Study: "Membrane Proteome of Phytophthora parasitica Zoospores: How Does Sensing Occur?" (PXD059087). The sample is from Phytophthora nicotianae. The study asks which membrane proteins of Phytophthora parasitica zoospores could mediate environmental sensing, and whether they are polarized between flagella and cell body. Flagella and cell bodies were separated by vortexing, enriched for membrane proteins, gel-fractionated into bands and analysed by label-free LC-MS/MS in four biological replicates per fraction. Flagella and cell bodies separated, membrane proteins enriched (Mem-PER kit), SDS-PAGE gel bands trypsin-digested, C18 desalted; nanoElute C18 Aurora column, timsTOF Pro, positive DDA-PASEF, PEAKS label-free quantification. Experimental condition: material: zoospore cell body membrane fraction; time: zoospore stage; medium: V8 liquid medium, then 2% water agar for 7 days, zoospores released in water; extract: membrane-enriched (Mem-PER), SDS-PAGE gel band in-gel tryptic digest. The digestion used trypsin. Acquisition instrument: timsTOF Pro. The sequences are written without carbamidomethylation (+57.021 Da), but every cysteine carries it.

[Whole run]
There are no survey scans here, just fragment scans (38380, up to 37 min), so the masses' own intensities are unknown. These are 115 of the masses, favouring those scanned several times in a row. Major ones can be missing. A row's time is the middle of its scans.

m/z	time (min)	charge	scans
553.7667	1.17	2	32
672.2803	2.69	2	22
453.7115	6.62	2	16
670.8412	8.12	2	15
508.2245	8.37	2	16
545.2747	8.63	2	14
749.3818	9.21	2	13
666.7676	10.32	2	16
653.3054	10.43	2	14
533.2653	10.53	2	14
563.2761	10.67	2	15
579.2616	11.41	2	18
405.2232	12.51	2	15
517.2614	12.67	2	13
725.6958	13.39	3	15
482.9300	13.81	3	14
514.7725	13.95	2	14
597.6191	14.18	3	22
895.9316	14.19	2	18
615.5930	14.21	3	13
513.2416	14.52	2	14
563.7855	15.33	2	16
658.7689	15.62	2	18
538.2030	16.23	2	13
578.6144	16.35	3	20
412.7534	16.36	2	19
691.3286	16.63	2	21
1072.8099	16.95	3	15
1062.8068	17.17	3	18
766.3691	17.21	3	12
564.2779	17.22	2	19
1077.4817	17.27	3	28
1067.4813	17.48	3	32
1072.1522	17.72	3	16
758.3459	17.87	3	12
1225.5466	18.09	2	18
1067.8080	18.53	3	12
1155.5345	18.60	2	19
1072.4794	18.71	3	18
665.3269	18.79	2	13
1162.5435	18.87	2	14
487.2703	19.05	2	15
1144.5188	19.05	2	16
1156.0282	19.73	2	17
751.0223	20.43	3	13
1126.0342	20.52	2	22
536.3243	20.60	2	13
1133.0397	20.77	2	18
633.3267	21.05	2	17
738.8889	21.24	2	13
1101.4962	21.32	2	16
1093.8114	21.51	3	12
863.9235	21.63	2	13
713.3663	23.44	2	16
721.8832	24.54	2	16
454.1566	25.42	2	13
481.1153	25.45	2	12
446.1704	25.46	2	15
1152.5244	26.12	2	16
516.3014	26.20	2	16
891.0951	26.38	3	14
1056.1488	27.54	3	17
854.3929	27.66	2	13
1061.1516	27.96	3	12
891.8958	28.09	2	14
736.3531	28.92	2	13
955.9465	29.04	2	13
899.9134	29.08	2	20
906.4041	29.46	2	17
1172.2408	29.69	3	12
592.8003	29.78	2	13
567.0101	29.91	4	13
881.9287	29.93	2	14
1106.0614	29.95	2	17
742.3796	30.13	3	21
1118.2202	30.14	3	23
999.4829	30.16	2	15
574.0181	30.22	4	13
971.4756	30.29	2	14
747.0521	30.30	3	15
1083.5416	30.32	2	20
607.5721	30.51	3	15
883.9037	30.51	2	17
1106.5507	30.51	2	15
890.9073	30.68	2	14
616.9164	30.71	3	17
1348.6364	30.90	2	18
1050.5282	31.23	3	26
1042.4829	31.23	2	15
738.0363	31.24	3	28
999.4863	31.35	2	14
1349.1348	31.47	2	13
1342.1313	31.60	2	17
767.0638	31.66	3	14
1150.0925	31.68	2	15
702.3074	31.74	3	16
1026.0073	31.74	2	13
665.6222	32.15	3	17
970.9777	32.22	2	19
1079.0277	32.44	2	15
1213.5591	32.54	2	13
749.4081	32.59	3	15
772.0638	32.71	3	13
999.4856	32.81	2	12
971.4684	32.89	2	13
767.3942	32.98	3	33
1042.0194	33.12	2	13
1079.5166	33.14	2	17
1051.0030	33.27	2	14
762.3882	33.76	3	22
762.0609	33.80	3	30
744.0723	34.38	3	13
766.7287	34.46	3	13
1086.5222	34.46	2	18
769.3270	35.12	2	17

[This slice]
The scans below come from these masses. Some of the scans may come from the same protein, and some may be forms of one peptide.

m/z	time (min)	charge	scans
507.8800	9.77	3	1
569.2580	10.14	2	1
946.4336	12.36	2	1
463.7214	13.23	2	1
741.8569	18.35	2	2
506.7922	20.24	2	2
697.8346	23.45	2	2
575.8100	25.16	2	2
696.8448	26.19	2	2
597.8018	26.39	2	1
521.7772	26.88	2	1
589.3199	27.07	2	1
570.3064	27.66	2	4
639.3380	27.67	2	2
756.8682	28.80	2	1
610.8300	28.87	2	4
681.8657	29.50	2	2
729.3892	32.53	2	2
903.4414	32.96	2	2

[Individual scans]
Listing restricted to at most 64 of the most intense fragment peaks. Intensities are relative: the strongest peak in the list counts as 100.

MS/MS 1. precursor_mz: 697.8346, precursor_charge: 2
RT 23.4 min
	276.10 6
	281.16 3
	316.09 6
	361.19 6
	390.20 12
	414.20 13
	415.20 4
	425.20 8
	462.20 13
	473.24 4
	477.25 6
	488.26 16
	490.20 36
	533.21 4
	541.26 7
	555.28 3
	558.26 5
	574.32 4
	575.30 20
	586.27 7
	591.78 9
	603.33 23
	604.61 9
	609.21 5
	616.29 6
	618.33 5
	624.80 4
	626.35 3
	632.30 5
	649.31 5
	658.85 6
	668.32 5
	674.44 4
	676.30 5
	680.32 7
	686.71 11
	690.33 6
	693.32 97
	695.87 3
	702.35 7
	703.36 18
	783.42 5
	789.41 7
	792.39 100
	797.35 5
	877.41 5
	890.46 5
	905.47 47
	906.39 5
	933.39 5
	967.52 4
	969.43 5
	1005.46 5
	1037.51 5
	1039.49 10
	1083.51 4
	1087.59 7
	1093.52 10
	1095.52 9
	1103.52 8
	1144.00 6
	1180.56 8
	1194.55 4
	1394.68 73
Peaks accounted for: y(4)+ = 477.25; y(6)+ +SE = 693.32; y(7)+ +V = 792.39; y(8)+ +L = 905.47; y(10)+ +GM = 1093.52; y(11)+ +S = 1180.56; b(5)+ = 490.20; b(7)+ +LV = 702.35; b(10)+ +SES = 1005.46; y(6)-NH3+ = 676.30; a(5)+ = 462.20
Plausible peptides:
1. DVSGMLVSESSQR: 0.99
Source protein: HECT domain-containing protein (L916_21469, W2HRA2)

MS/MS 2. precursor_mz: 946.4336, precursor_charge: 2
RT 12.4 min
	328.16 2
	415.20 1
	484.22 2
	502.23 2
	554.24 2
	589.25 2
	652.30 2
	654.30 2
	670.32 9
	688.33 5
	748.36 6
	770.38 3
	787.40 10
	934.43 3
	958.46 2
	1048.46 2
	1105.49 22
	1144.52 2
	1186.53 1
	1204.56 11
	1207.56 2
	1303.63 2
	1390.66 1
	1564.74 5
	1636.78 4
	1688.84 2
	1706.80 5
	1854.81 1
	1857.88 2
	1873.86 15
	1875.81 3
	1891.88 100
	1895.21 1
Peaks accounted for: y(7)+ = 748.36; y(9)+ +DA = 934.43; y(10)+ +N = 1048.46; y(11)+ +G = 1105.49; y(12)+ +V = 1204.56; y(13)+ +V = 1303.63; y(14)+ +S = 1390.66; y(16)+ +SS = 1564.74; y(18)+ +AA = 1706.80; b(4)+ = 328.16; b(5)+ +S = 415.20; b(6)+ +S = 502.23; b(7)+ +S = 589.25; b(8)+ +V = 688.33; b(9)+ +V = 787.40; b(11)+ +GN = 958.46; b(13)+ +DA = 1144.52; y(12)-H2O+ = 1186.53; b(6)-H2O+ = 484.22; b(8)-H2O+ = 670.32; b(9)-NH3+ = 770.38; prec+ = 1891.88
Plausible peptides:
1. NAAASSSVVGNDAGNDSVTR: 0.99
Source protein: HECT domain-containing protein (L916_21469, W2HRA2)

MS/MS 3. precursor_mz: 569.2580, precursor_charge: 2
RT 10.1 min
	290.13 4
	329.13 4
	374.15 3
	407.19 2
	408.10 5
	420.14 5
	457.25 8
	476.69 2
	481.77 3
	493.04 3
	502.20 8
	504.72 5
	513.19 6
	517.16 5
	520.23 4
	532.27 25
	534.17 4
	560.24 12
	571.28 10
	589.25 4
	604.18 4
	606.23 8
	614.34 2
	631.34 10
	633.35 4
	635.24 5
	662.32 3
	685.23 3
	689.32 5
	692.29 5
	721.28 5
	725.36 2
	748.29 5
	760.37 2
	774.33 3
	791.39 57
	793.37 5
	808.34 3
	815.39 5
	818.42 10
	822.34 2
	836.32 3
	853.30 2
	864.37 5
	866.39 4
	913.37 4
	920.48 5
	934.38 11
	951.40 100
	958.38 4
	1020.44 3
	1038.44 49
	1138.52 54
Peaks accounted for: y(5)+ = 532.27; y(6)+ +V = 631.34; y(7)+ +C = 791.39; y(8)+ +C = 951.40; y(9)+ +S = 1038.44; b(5)+ = 606.23; b(8)+ +NVD = 934.38; y(7)-NH3+ = 774.33; y(9)-H2O+ = 1020.44; b(3)-H2O+ = 329.13; prec-H2O++ = 560.24; int(CVN) = 374.15; int(SCC) = 408.10; int(CCV) = 420.14
Plausible peptides:
1. VSCCVNVDGK: 0.99
Source protein: HECT domain-containing protein (L916_21469, W2HRA2)

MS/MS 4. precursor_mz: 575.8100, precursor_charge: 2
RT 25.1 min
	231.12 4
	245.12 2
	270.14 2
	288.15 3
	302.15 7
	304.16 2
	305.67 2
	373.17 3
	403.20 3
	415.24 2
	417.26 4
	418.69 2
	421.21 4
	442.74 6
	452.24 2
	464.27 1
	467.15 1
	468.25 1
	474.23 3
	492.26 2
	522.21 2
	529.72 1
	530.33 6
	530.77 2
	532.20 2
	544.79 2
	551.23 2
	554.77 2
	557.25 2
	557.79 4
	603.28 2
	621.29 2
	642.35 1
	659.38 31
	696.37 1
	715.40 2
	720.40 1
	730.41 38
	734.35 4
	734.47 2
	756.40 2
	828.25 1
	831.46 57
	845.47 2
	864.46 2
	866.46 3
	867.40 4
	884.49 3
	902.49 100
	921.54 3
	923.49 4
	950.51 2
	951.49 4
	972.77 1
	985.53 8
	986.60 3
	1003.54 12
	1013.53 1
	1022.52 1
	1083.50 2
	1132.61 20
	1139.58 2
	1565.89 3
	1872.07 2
Peaks accounted for: y(2)+ +ER = 304.16; y(4)+ +IL = 530.33; y(5)+ +E = 659.38; y(6)+ +A = 730.41; y(7)+ +T = 831.46; y(8)+ +A = 902.49; y(9)+ +T = 1003.54; b(4)+ = 421.21; b(6)+ +AE = 621.29; y(5)-NH3+ = 642.35; y(8)-H2O+ = 884.49; y(8)-H2O++ = 442.74; y(9)-H2O+ = 985.53; b(2)-H2O+ = 231.12; b(3)-H2O+ = 302.15; b(4)-H2O+ = 403.20; b(5)-H2O+ = 474.23; b(6)-H2O+ = 603.28
Plausible peptides:
1. FTATAEILER: 0.99
Source protein: HECT domain-containing protein (L916_21469, W2HRA2)

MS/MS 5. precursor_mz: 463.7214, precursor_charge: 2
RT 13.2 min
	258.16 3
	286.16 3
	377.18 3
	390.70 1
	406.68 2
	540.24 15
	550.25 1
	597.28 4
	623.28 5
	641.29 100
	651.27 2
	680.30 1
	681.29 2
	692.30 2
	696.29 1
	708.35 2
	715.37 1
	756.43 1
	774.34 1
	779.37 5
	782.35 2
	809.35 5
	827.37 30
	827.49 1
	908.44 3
Peaks accounted for: y(3)+ +SDR = 377.18; y(4)+ +Y = 540.24; y(5)+ +T = 641.29; y(6)+ +W = 827.37; b(2)+ +VW = 286.16; y(5)-H2O+ = 623.28; y(6)-H2O+ = 809.35; a(2)+ = 258.16
Plausible peptides:
1. VWTYSDR: 0.90
Source protein: NADP-dependent alcohol dehydrogenase C 2 (AM587_10001508, A0A0W8CGA8)

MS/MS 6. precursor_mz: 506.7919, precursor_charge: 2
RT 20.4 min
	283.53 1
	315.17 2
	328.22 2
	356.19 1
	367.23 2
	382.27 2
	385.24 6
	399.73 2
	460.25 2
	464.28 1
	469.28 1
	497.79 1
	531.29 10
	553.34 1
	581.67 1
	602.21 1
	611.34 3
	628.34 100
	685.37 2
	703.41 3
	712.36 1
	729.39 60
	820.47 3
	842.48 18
Peaks accounted for: y(4)+ = 531.29; y(5)+ +P = 628.34; y(6)+ +T = 729.39; b(4)+ = 385.24; b(6)+ +PE = 611.34; y(6)-NH3+ = 712.36; y(6)-H2O++ = 356.19; b(4)-H2O+ = 367.23
Plausible peptides:
1. LIGTPENIR: 0.55
2. LGITPENIR: 0.45
Source protein: HECT domain-containing protein (L916_21469, W2HRA2), if the peptide is right

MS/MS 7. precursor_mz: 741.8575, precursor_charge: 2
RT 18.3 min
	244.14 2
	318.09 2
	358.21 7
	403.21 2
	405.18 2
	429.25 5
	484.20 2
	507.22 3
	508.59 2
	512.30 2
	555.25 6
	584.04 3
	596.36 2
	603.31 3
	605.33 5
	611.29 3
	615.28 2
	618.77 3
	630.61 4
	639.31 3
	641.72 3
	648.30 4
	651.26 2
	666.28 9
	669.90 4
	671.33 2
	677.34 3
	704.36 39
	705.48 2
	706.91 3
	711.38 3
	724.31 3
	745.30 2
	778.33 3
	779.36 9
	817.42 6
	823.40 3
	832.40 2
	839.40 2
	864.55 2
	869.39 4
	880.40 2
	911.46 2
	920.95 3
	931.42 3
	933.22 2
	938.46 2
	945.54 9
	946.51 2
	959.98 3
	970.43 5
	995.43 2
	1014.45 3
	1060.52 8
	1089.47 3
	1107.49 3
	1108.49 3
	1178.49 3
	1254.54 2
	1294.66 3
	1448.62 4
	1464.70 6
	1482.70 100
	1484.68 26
Peaks accounted for: y(3)+ +PNK = 358.21; y(4)+ +A = 429.25; y(6)+ +SS = 603.31; y(7)+ +T = 704.36; y(10)+ +DQI = 1060.52; b(6)+ = 666.28; b(7)+ +I = 779.36; b(8)+ +T = 880.40; y(12)-NH3++ = 639.31; b(4)-H2O+ = 405.18; b(11)-H2O+ = 1107.49; b(11)-NH3+ = 1108.49
Plausible peptides:
1. STSFDQITSSAPNK: 0.90
Source protein: HECT domain-containing protein (L916_21469, W2HRA2)

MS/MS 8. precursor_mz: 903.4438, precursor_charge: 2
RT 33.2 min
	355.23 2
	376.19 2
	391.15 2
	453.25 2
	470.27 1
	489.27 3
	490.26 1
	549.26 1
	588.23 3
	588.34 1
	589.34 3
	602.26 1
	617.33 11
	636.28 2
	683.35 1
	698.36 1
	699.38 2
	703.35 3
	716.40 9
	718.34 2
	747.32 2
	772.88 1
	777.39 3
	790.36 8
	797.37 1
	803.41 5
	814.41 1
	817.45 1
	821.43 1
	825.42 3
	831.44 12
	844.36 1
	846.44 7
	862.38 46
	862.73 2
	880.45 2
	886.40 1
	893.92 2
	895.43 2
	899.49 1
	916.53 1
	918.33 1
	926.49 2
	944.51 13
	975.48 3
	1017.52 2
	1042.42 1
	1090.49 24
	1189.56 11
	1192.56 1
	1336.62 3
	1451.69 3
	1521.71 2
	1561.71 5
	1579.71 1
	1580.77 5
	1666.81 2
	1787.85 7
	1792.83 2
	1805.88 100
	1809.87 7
Peaks accounted for: y(5)+ = 549.26; y(6)+ +S = 636.28; y(8)+ +PE = 862.38; y(10)+ +DL = 1090.49; y(11)+ +V = 1189.56; y(12)+ +F = 1336.62; y(14)+ +QD = 1579.71; y(14)++ = 790.36; b(3)+ +LLQ = 355.23; b(4)+ +D = 470.27; b(5)+ +F = 617.33; b(6)+ +V = 716.40; b(7)+ +D = 831.44; b(8)+ +L = 944.51; y(7)-H2O+ = 747.32; y(8)-H2O+ = 844.36; y(14)-H2O+ = 1561.71; b(6)-NH3+ = 699.38; b(7)-NH3+ = 814.41; b(8)-H2O+ = 926.49; prec+ = 1805.88
Plausible peptides:
1. LLQDFVDLPESSDAEK: 0.99
Source protein: HECT domain-containing protein (L916_21469, W2HRA2)

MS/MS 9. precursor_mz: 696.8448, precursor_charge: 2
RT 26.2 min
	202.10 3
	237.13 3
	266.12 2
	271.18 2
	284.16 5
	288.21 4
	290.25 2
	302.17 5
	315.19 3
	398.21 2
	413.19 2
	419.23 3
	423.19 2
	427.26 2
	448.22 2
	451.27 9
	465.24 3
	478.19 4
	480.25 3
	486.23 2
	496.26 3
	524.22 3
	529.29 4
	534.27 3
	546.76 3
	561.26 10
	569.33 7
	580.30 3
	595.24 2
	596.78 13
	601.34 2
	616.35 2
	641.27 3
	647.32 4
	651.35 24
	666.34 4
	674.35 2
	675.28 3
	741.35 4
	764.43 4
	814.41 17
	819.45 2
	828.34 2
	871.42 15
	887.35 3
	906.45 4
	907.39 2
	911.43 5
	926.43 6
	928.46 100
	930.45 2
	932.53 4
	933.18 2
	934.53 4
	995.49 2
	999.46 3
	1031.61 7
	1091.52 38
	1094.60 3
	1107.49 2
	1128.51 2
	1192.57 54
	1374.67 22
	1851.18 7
Peaks accounted for: y(2)+ +IR = 288.21; y(3)+ +Y = 451.27; y(4)+ +E = 580.30; y(5)+ +A = 651.35; y(6)+ +Y = 814.41; y(7)+ +G = 871.42; y(8)+ +G = 928.46; y(9)+ +Y = 1091.52; y(10)+ +T = 1192.57; y(10)++ = 596.78; b(3)+ +TVT = 302.17; b(4)+ +Y = 465.24; y(2)-NH3+ = 271.18; y(8)-NH3+ = 911.43; b(3)-H2O+ = 284.16; b(6)-H2O+ = 561.26
Plausible peptides:
1. TVTYGGYAEYIR: 0.99
Source protein: NADP-dependent alcohol dehydrogenase C 2 (AM587_10001508, A0A0W8CGA8)

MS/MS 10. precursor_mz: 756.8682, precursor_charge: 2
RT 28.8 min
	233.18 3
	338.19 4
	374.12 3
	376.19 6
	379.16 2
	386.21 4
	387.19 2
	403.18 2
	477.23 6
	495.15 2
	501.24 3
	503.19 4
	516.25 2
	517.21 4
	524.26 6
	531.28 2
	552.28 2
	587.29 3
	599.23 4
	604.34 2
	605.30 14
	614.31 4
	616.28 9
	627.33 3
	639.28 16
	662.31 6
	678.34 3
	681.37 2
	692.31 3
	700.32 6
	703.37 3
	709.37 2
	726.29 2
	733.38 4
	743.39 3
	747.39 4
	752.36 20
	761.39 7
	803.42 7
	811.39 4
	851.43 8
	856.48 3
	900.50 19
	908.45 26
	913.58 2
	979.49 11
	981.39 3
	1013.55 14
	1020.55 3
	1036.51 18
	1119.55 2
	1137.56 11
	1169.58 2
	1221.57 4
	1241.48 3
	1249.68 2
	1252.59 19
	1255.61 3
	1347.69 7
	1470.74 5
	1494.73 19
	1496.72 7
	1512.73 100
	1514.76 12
Peaks accounted for: y(2)+ +YR = 338.19; y(4)+ +AD = 524.26; y(5)+ +D = 639.28; y(6)+ +I = 752.36; y(7)+ +V = 851.43; y(8)+ +G = 908.45; y(9)+ +A = 979.49; y(10)+ +G = 1036.51; y(11)+ +T = 1137.56; y(12)+ +D = 1252.59; b(3)+ +FID = 376.19; b(4)+ +T = 477.23; b(6)+ +GA = 605.30; b(7)+ +G = 662.31; b(8)+ +V = 761.39; y(11)-H2O+ = 1119.55; b(5)-H2O+ = 516.25; b(6)-H2O+ = 587.29; int(IDTG) = 387.19
Plausible peptides:
1. FIDTGAGVIDADYR: 0.99
Source protein: Deoxyuridine 5'-triphosphate nucleotidohydrolase (L914_07841, W2J3R2)

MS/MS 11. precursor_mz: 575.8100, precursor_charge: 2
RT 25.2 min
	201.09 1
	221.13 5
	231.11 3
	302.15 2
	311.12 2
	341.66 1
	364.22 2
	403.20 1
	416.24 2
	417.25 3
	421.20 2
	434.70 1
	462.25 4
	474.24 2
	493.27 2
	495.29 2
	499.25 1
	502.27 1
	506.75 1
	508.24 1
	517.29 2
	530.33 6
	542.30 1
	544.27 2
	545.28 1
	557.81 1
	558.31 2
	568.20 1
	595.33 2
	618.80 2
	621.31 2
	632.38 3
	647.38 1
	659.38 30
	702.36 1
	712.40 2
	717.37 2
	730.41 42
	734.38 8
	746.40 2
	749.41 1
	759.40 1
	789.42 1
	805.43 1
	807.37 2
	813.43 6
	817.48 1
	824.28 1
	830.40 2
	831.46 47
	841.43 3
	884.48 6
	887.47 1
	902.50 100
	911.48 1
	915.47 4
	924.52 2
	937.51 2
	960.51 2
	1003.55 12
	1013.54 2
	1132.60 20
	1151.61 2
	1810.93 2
The same precursor as scan 4 and at about the same time. Recurring here: that scan's b(4)+, y(4)+, y(5)+, y(6)+, y(7)+, y(8)+ and y(9)+.
Peaks accounted for: y(3)+ +LER = 417.25; y(4)+ +I = 530.33; y(5)+ +E = 659.38; y(6)+ +A = 730.41; y(7)+ +T = 831.46; y(7)++ = 416.24; y(8)+ +A = 902.50; y(9)+ +T = 1003.55; y(9)++ = 502.27; b(4)+ = 421.20; b(7)+ +AEI = 734.38; y(6)-H2O+ = 712.40; y(7)-H2O+ = 813.43; y(8)-H2O+ = 884.48; y(9)-H2O++ = 493.27; b(2)-H2O+ = 231.11; b(3)-H2O+ = 302.15; b(4)-H2O+ = 403.20; b(5)-H2O+ = 474.24; a(2)+ = 221.13
Plausible peptides:
1. FTATAEILER: 0.99
Source protein: HECT domain-containing protein (L916_21469, W2HRA2)

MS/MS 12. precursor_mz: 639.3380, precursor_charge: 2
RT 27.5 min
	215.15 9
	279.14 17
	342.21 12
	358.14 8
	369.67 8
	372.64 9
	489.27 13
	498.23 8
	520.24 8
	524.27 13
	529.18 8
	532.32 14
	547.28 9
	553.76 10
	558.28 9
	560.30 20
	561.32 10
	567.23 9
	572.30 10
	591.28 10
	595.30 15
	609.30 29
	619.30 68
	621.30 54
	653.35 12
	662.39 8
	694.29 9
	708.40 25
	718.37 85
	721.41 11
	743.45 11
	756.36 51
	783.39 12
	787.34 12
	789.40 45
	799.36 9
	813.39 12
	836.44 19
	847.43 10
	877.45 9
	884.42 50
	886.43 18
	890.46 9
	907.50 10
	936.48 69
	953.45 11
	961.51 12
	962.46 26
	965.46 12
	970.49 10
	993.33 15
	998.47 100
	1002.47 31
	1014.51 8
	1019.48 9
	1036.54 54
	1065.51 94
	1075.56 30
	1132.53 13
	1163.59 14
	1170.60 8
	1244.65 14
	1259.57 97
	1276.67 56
Peaks accounted for: y(5)+ = 619.30; y(6)+ +V = 718.37; y(7)+ +A = 789.40; y(8)+ +F = 936.48; y(9)+ +E = 1065.51; b(3)+ +LVE = 342.21; b(4)+ +F = 489.27; b(5)+ +A = 560.30; b(8)+ +VGM = 847.43
Plausible peptides:
1. LVEFAVGMQQR: 0.95
Source protein: HECT domain-containing protein (L916_21469, W2HRA2)

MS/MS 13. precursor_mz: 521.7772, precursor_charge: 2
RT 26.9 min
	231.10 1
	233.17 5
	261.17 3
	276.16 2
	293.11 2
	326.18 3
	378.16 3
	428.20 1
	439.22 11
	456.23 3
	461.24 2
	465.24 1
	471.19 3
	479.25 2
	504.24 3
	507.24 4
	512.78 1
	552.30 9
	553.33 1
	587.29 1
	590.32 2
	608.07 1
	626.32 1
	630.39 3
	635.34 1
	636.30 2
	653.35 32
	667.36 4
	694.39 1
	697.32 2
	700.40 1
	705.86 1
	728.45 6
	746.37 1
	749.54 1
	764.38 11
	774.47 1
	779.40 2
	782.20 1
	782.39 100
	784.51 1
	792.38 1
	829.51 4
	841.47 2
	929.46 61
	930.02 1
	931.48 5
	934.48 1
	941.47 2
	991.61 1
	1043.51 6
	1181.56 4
Peaks accounted for: y(2)+ +EK = 276.16; y(3)+ +Y = 439.22; y(4)+ +L = 552.30; y(5)+ +T = 653.35; y(6)+ +E = 782.39; y(7)+ +F = 929.46; y(7)++ = 465.24; y(5)-H2O+ = 635.34; y(6)-H2O+ = 764.38; y(7)-H2O++ = 456.23; a(2)+ = 233.17; prec-H2O++ = 512.78; int(ET) = 231.10; int(YE) = 293.11
Plausible peptides:
1. LFETLYEK: 0.95
Source protein: HECT domain-containing protein (L916_21469, W2HRA2)

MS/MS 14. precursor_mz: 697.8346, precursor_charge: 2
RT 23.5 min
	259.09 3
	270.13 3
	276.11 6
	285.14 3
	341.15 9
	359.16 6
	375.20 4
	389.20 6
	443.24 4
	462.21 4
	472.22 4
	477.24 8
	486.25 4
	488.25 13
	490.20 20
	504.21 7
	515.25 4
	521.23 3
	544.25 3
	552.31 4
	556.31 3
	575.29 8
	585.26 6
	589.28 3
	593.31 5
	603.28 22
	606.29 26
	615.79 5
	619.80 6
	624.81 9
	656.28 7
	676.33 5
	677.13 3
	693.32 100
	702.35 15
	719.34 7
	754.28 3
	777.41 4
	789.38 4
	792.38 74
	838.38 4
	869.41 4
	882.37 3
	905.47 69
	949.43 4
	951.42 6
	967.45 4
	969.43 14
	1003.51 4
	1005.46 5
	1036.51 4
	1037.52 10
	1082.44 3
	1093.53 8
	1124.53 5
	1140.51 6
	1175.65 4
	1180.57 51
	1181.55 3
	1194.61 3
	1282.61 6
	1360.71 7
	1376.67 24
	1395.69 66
The same precursor as scan 1 and at about the same time. Shared peaks include that scan's b(7)+, b(10)+, y(4)+, y(6)+, y(7)+, y(8)+, y(10)+ and y(11)+.
Peaks accounted for: y(4)+ = 477.24; y(5)+ +E = 606.29; y(6)+ +S = 693.32; y(7)+ +V = 792.38; y(8)+ +L = 905.47; y(9)+ +M = 1036.51; y(10)+ +G = 1093.53; y(11)+ +S = 1180.57; b(4)+ = 359.16; b(5)+ +M = 490.20; b(6)+ +L = 603.28; b(7)+ +V = 702.35; b(8)+ +S = 789.38; b(10)+ +ES = 1005.46; a(5)+ = 462.21; a(6)+ = 575.29
Plausible peptides:
1. DVSGMLVSESSQR: 0.99
Source protein: HECT domain-containing protein (L916_21469, W2HRA2)

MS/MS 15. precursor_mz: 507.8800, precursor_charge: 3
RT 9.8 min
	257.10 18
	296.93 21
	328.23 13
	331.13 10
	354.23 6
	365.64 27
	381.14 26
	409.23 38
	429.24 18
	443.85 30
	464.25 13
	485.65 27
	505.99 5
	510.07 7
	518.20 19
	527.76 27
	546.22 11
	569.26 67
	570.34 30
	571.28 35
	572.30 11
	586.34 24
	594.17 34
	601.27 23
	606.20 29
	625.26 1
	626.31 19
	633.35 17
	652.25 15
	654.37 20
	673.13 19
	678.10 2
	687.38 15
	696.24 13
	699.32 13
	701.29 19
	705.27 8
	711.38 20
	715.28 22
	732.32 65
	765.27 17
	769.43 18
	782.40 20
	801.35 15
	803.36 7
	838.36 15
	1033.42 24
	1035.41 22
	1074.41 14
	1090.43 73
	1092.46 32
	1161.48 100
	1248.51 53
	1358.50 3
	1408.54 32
Peaks accounted for: y(3)+ +PHR = 409.23; y(4)+ +C = 569.26; y(5)+ +Y = 732.32; y(6)+ +A = 803.36; y(8)+ +DD = 1033.42; y(9)+ +G = 1090.43; y(10)+ +A = 1161.48; y(11)+ +S = 1248.51; y(12)+ +C = 1408.54; int(SAGD) = 331.13
Plausible peptides:
1. LCSAGDDAYCPHR: 0.99
Source protein: NADP-dependent alcohol dehydrogenase C 2 (AM587_10001508, A0A0W8CGA8)

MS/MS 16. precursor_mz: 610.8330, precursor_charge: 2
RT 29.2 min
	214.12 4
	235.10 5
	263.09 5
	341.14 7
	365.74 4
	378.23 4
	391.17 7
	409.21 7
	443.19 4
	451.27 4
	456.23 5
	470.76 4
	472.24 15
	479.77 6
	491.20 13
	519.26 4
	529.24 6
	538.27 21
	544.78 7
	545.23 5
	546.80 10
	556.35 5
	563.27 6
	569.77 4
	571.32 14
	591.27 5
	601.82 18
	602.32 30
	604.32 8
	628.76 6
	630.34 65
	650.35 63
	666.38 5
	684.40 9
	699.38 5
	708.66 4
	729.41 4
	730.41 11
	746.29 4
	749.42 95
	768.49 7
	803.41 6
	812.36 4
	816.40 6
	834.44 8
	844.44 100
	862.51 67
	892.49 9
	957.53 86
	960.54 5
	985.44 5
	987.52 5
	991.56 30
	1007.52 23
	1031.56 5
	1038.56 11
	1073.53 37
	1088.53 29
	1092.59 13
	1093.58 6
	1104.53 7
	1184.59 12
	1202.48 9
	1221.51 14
Peaks accounted for: y(3)+ +FDK = 409.21; y(5)+ +IQ = 650.35; y(6)+ +V = 749.42; y(7)+ +I = 862.51; y(8)+ +E = 991.56; y(9)+ +T = 1092.59; y(9)++ = 546.80; b(5)+ = 472.24; b(6)+ +V = 571.32; b(7)+ +I = 684.40; y(4)-H2O+ = 519.26; b(4)-H2O+ = 341.14; b(7)-H2O+ = 666.38; prec-H2O++ = 601.82; prec-NH3++ = 602.32; int(QFD) = 391.17
Plausible peptides:
1. GATEIVIQFDK: 0.98
Source protein: HECT domain-containing protein (L916_21469, W2HRA2)

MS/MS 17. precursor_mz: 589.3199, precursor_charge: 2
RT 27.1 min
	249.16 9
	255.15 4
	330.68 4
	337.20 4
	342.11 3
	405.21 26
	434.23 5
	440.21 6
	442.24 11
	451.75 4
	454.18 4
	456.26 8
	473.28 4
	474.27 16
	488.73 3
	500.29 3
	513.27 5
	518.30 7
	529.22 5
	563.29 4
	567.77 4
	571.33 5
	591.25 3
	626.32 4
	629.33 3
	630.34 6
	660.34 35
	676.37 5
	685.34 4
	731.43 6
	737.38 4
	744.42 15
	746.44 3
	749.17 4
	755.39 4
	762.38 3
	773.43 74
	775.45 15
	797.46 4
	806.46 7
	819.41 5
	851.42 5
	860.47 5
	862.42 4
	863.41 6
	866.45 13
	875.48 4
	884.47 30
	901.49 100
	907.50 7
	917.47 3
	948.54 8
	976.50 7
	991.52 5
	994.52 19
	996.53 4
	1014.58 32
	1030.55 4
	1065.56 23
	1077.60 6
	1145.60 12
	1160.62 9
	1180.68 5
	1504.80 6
Peaks accounted for: y(4)+ = 474.27; y(5)+ +W = 660.34; y(5)++ = 330.68; y(6)+ +L = 773.43; y(7)+ +Q = 901.49; y(8)+ +L = 1014.58; b(3)+ +YLQ = 405.21; b(4)+ +L = 518.30; y(4)-H2O+ = 456.26; y(7)-NH3+ = 884.47; b(4)-H2O+ = 500.29; a(2)+ = 249.16
Plausible peptides:
1. YLQLWQQAK: 0.90
Source protein: HECT domain-containing protein (L916_21469, W2HRA2)

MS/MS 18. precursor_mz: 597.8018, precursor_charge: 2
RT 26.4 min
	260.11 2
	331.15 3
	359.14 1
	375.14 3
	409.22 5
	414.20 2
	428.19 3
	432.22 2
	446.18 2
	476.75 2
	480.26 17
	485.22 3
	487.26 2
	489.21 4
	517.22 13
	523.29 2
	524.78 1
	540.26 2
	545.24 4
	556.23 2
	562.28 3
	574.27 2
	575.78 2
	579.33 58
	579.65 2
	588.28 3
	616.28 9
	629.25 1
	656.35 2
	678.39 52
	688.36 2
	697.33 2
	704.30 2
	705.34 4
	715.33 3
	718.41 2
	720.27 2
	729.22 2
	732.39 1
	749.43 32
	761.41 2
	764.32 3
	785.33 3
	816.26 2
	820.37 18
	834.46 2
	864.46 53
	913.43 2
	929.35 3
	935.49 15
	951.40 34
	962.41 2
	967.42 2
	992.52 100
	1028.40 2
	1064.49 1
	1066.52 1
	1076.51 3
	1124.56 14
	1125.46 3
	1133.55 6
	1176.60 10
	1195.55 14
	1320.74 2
Peaks accounted for: y(3)+ +FSR = 409.22; y(4)+ +A = 480.26; y(5)+ +V = 579.33; y(6)+ +V = 678.39; y(7)+ +A = 749.43; y(8)+ +D = 864.46; y(9)+ +A = 935.49; y(10)+ +G = 992.52; y(11)++ +M = 562.28; b(3)+ +AMG = 260.11; b(4)+ +A = 331.15; b(5)+ +D = 446.18; b(7)+ +AV = 616.28; b(8)-H2O+ = 697.33; a(7)+ = 588.28; int(MGAD) = 375.14
Plausible peptides:
1. AMGADAVVAFSR: 0.99
Source protein: NADP-dependent alcohol dehydrogenase C 2 (AM587_10001508, A0A0W8CGA8)

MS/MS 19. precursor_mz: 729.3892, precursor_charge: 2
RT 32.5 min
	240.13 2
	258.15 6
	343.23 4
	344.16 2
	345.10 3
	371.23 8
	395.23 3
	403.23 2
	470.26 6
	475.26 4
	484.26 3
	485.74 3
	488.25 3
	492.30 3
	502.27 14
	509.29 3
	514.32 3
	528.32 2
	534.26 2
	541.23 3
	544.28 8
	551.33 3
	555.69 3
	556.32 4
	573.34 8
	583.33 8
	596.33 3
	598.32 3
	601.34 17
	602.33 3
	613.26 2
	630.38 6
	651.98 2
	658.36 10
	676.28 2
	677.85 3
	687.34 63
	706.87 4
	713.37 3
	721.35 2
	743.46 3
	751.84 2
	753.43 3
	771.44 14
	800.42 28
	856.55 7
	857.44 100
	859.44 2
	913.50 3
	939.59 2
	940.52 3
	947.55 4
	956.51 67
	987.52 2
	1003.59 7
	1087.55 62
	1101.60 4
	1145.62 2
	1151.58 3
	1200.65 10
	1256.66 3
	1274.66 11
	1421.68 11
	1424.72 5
Peaks accounted for: y(6)+ = 687.34; y(7)+ +L = 800.42; y(8)+ +G = 857.44; y(9)+ +V = 956.51; y(10)+ +M = 1087.55; y(10)++ = 544.28; y(11)+ +I = 1200.65; b(3)+ +GSL = 258.15; b(4)+ +I = 371.23; b(5)+ +M = 502.27; b(6)+ +V = 601.34; b(7)+ +G = 658.36; b(8)+ +L = 771.44; b(3)-H2O+ = 240.13; b(5)-H2O+ = 484.26; b(6)-H2O+ = 583.33; b(8)-H2O+ = 753.43; a(4)+ = 343.23; a(6)+ = 573.34; int(NDD) = 345.10; int(PNDDV) = 541.23
Plausible peptides:
1. GSLIMVGLPNDDVK: 0.90
Source protein: NADP-dependent alcohol dehydrogenase C 2 (AM587_10001508, A0A0W8CGA8)

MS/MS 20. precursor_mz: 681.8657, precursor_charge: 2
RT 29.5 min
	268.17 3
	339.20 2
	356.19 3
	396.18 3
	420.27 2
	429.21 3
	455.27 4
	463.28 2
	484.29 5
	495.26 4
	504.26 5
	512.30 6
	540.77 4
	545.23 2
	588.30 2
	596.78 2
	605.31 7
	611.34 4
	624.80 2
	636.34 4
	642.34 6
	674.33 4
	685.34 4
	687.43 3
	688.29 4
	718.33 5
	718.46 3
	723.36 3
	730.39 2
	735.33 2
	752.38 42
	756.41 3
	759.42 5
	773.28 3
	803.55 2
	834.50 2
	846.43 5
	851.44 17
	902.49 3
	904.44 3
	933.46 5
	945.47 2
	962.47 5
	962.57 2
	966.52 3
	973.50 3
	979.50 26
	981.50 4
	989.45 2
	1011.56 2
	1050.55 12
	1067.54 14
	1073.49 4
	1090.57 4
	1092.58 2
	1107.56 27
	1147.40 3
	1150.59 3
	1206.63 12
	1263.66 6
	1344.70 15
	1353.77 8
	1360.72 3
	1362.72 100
Peaks accounted for: y(5)+ = 605.31; y(6)+ +F = 752.38; y(7)+ +V = 851.44; y(8)+ +Q = 979.50; y(9)+ +A = 1050.55; y(10)+ +G = 1107.56; y(11)+ +V = 1206.63; y(12)+ +G = 1263.66; b(7)+ = 611.34; y(8)-NH3+ = 962.47; b(6)-NH3+ = 495.26; prec+ = 1362.72
Plausible peptides:
1. VGVGAQVFACLNK: 0.99
Source protein: NADP-dependent alcohol dehydrogenase C 2 (AM587_10001508, A0A0W8CGA8)

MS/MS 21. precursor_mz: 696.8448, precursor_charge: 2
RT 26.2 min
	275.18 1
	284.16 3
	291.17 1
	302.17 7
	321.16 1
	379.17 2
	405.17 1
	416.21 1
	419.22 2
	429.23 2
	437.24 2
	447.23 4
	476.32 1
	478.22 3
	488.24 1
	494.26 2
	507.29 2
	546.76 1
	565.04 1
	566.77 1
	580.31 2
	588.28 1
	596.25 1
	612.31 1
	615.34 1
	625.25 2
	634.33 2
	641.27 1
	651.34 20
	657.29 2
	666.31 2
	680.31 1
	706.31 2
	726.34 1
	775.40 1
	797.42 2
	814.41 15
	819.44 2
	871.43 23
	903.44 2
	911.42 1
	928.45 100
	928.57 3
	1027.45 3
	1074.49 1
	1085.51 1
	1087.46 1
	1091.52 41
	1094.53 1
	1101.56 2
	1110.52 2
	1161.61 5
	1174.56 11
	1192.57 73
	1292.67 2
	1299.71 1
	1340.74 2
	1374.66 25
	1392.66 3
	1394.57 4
The same precursor as scan 9 and at about the same time. Shared peaks include scan 9's b(3)+, y(4)+, y(5)+, y(6)+, y(7)+, y(8)+, y(9)+ and y(10)+.
Peaks accounted for: y(4)+ = 580.31; y(5)+ +A = 651.34; y(6)+ +Y = 814.41; y(7)+ +G = 871.43; y(8)+ +G = 928.45; y(9)+ +Y = 1091.52; y(10)+ +T = 1192.57; b(3)+ +TVT = 302.17; y(5)-NH3+ = 634.33; y(8)-NH3+ = 911.42; y(9)-NH3+ = 1074.49; y(10)-H2O+ = 1174.56; y(10)-NH3++ = 588.28; b(3)-H2O+ = 284.16; b(4)-H2O+ = 447.23; b(10)-H2O+ = 1087.46
Plausible peptides:
1. TVTYGGYAEYIR: 0.99
Source protein: NADP-dependent alcohol dehydrogenase C 2 (AM587_10001508, A0A0W8CGA8)

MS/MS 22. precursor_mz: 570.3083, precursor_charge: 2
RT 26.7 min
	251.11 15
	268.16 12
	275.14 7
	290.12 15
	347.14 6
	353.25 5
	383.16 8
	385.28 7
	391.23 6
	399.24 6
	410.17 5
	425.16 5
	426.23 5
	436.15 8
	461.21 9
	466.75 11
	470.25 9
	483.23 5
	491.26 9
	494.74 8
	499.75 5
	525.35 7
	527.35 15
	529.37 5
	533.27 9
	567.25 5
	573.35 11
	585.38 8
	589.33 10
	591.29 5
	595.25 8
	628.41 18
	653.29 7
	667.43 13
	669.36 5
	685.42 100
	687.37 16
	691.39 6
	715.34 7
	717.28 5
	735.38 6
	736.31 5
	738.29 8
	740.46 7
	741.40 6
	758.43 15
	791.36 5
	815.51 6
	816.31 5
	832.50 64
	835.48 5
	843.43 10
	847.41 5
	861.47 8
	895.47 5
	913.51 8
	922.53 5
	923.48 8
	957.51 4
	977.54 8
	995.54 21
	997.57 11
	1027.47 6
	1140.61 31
Peaks accounted for: y(5)+ = 527.35; y(6)+ +T = 628.41; y(7)+ +G = 685.42; y(8)+ +F = 832.50; y(9)+ +Y = 995.54; y(9)-H2O+ = 977.54; b(3)-H2O+ = 290.12; b(6)-H2O+ = 595.25; b(8)-H2O+ = 791.36
Plausible peptides:
1. GSYFGTPVAIK: 0.99
Source protein: TKL/DRK protein kinase (L914_17044, W2KCZ5)

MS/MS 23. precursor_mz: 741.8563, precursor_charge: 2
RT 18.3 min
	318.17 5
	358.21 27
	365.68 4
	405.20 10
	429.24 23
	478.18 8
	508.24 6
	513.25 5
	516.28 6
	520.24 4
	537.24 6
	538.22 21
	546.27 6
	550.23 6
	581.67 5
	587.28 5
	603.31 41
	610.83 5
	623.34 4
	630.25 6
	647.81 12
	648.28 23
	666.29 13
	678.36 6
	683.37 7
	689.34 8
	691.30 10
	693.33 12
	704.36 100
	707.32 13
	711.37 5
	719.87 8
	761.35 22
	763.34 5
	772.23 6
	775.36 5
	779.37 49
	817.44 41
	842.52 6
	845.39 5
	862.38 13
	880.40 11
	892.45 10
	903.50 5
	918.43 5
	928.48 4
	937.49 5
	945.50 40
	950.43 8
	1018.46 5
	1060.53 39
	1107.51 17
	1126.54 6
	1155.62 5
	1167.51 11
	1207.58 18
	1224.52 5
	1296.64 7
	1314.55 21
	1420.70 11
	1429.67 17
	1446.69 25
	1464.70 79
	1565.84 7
Same precursor as scan 7 and at about the same time. Shared peaks include that scan's b(7)+, b(8)+, y(3)+, y(4)+, y(6)+, y(7)+ and y(10)+.
Peaks accounted for: y(3)+ +PNK = 358.21; y(4)+ +A = 429.24; y(5)+ +S = 516.28; y(6)+ +S = 603.31; y(7)+ +T = 704.36; y(8)+ +I = 817.44; y(9)+ +Q = 945.50; y(10)+ +D = 1060.53; y(11)+ +F = 1207.58; y(12)++ +S = 647.81; b(5)+ = 538.22; b(7)+ +QI = 779.37; b(8)+ +T = 880.40; y(9)-NH3+ = 928.48; y(13)-H2O++ = 689.34; b(7)-H2O+ = 761.35; b(8)-H2O+ = 862.38; b(11)-H2O+ = 1107.51
Plausible peptides:
1. STSFDQITSSAPNK: 0.99
Source protein: HECT domain-containing protein (L916_21469, W2HRA2)

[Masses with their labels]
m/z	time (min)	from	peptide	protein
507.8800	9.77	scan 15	LCSAGDDAYCPHR	NADP-dependent alcohol dehydrogenase C 2 (A0A0W8CGA8)
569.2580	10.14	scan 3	VSCCVNVDGK	HECT domain-containing protein (W2HRA2)
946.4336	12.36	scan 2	NAAASSSVVGNDAGNDSVTR	HECT domain-containing protein (W2HRA2)
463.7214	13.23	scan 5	VWTYSDR	NADP-dependent alcohol dehydrogenase C 2 (A0A0W8CGA8)
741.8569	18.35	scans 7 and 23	STSFDQITSSAPNK	HECT domain-containing protein (W2HRA2)
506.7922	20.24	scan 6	LIGTPENIR (uncertain)	HECT domain-containing protein (W2HRA2), if the peptide is right
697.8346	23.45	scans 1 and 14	DVSGMLVSESSQR	HECT domain-containing protein (W2HRA2)
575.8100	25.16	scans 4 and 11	FTATAEILER	HECT domain-containing protein (W2HRA2)
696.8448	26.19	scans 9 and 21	TVTYGGYAEYIR	NADP-dependent alcohol dehydrogenase C 2 (A0A0W8CGA8)
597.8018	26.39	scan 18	AMGADAVVAFSR	NADP-dependent alcohol dehydrogenase C 2 (A0A0W8CGA8)
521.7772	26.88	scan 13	LFETLYEK	HECT domain-containing protein (W2HRA2)
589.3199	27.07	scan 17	YLQLWQQAK	HECT domain-containing protein (W2HRA2)
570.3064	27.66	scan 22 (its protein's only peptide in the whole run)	GSYFGTPVAIK	TKL/DRK protein kinase (W2KCZ5) (rests on one peptide)
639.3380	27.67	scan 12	LVEFAVGMQQR	HECT domain-containing protein (W2HRA2)
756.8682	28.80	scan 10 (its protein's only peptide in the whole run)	FIDTGAGVIDADYR	Deoxyuridine 5'-triphosphate nucleotidohydrolase (W2J3R2) (rests on one peptide)
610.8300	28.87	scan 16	GATEIVIQFDK	HECT domain-containing protein (W2HRA2)
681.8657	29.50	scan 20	VGVGAQVFACLNK	NADP-dependent alcohol dehydrogenase C 2 (A0A0W8CGA8)
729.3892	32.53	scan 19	GSLIMVGLPNDDVK	NADP-dependent alcohol dehydrogenase C 2 (A0A0W8CGA8)
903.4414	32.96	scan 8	LLQDFVDLPESSDAEK	HECT domain-containing protein (W2HRA2)

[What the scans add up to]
- Scans 1, 2, 3, 4, 7, 8, 11, 12, 13, 14, 16, 17 and 23: 10 peptides of HECT domain-containing protein (L916_21469, W2HRA2). These scans cover residues 703-715, 961-980, 1124-1132, 1172-1182, 1494-1503, 1572-1587, 1608-1621, 2665-2674, 2791-2801 and 3084-3091 of its 5279 residues. Scan 6 may belong here too.
- Scans 5, 9, 15, 18, 19, 20 and 21: 6 peptides of NADP-dependent alcohol dehydrogenase C 2 (AM587_10001508, A0A0W8CGA8). These scans cover residues 89-101, 109-128, 133-144, 205-216 and 273-286 of its 354 residues.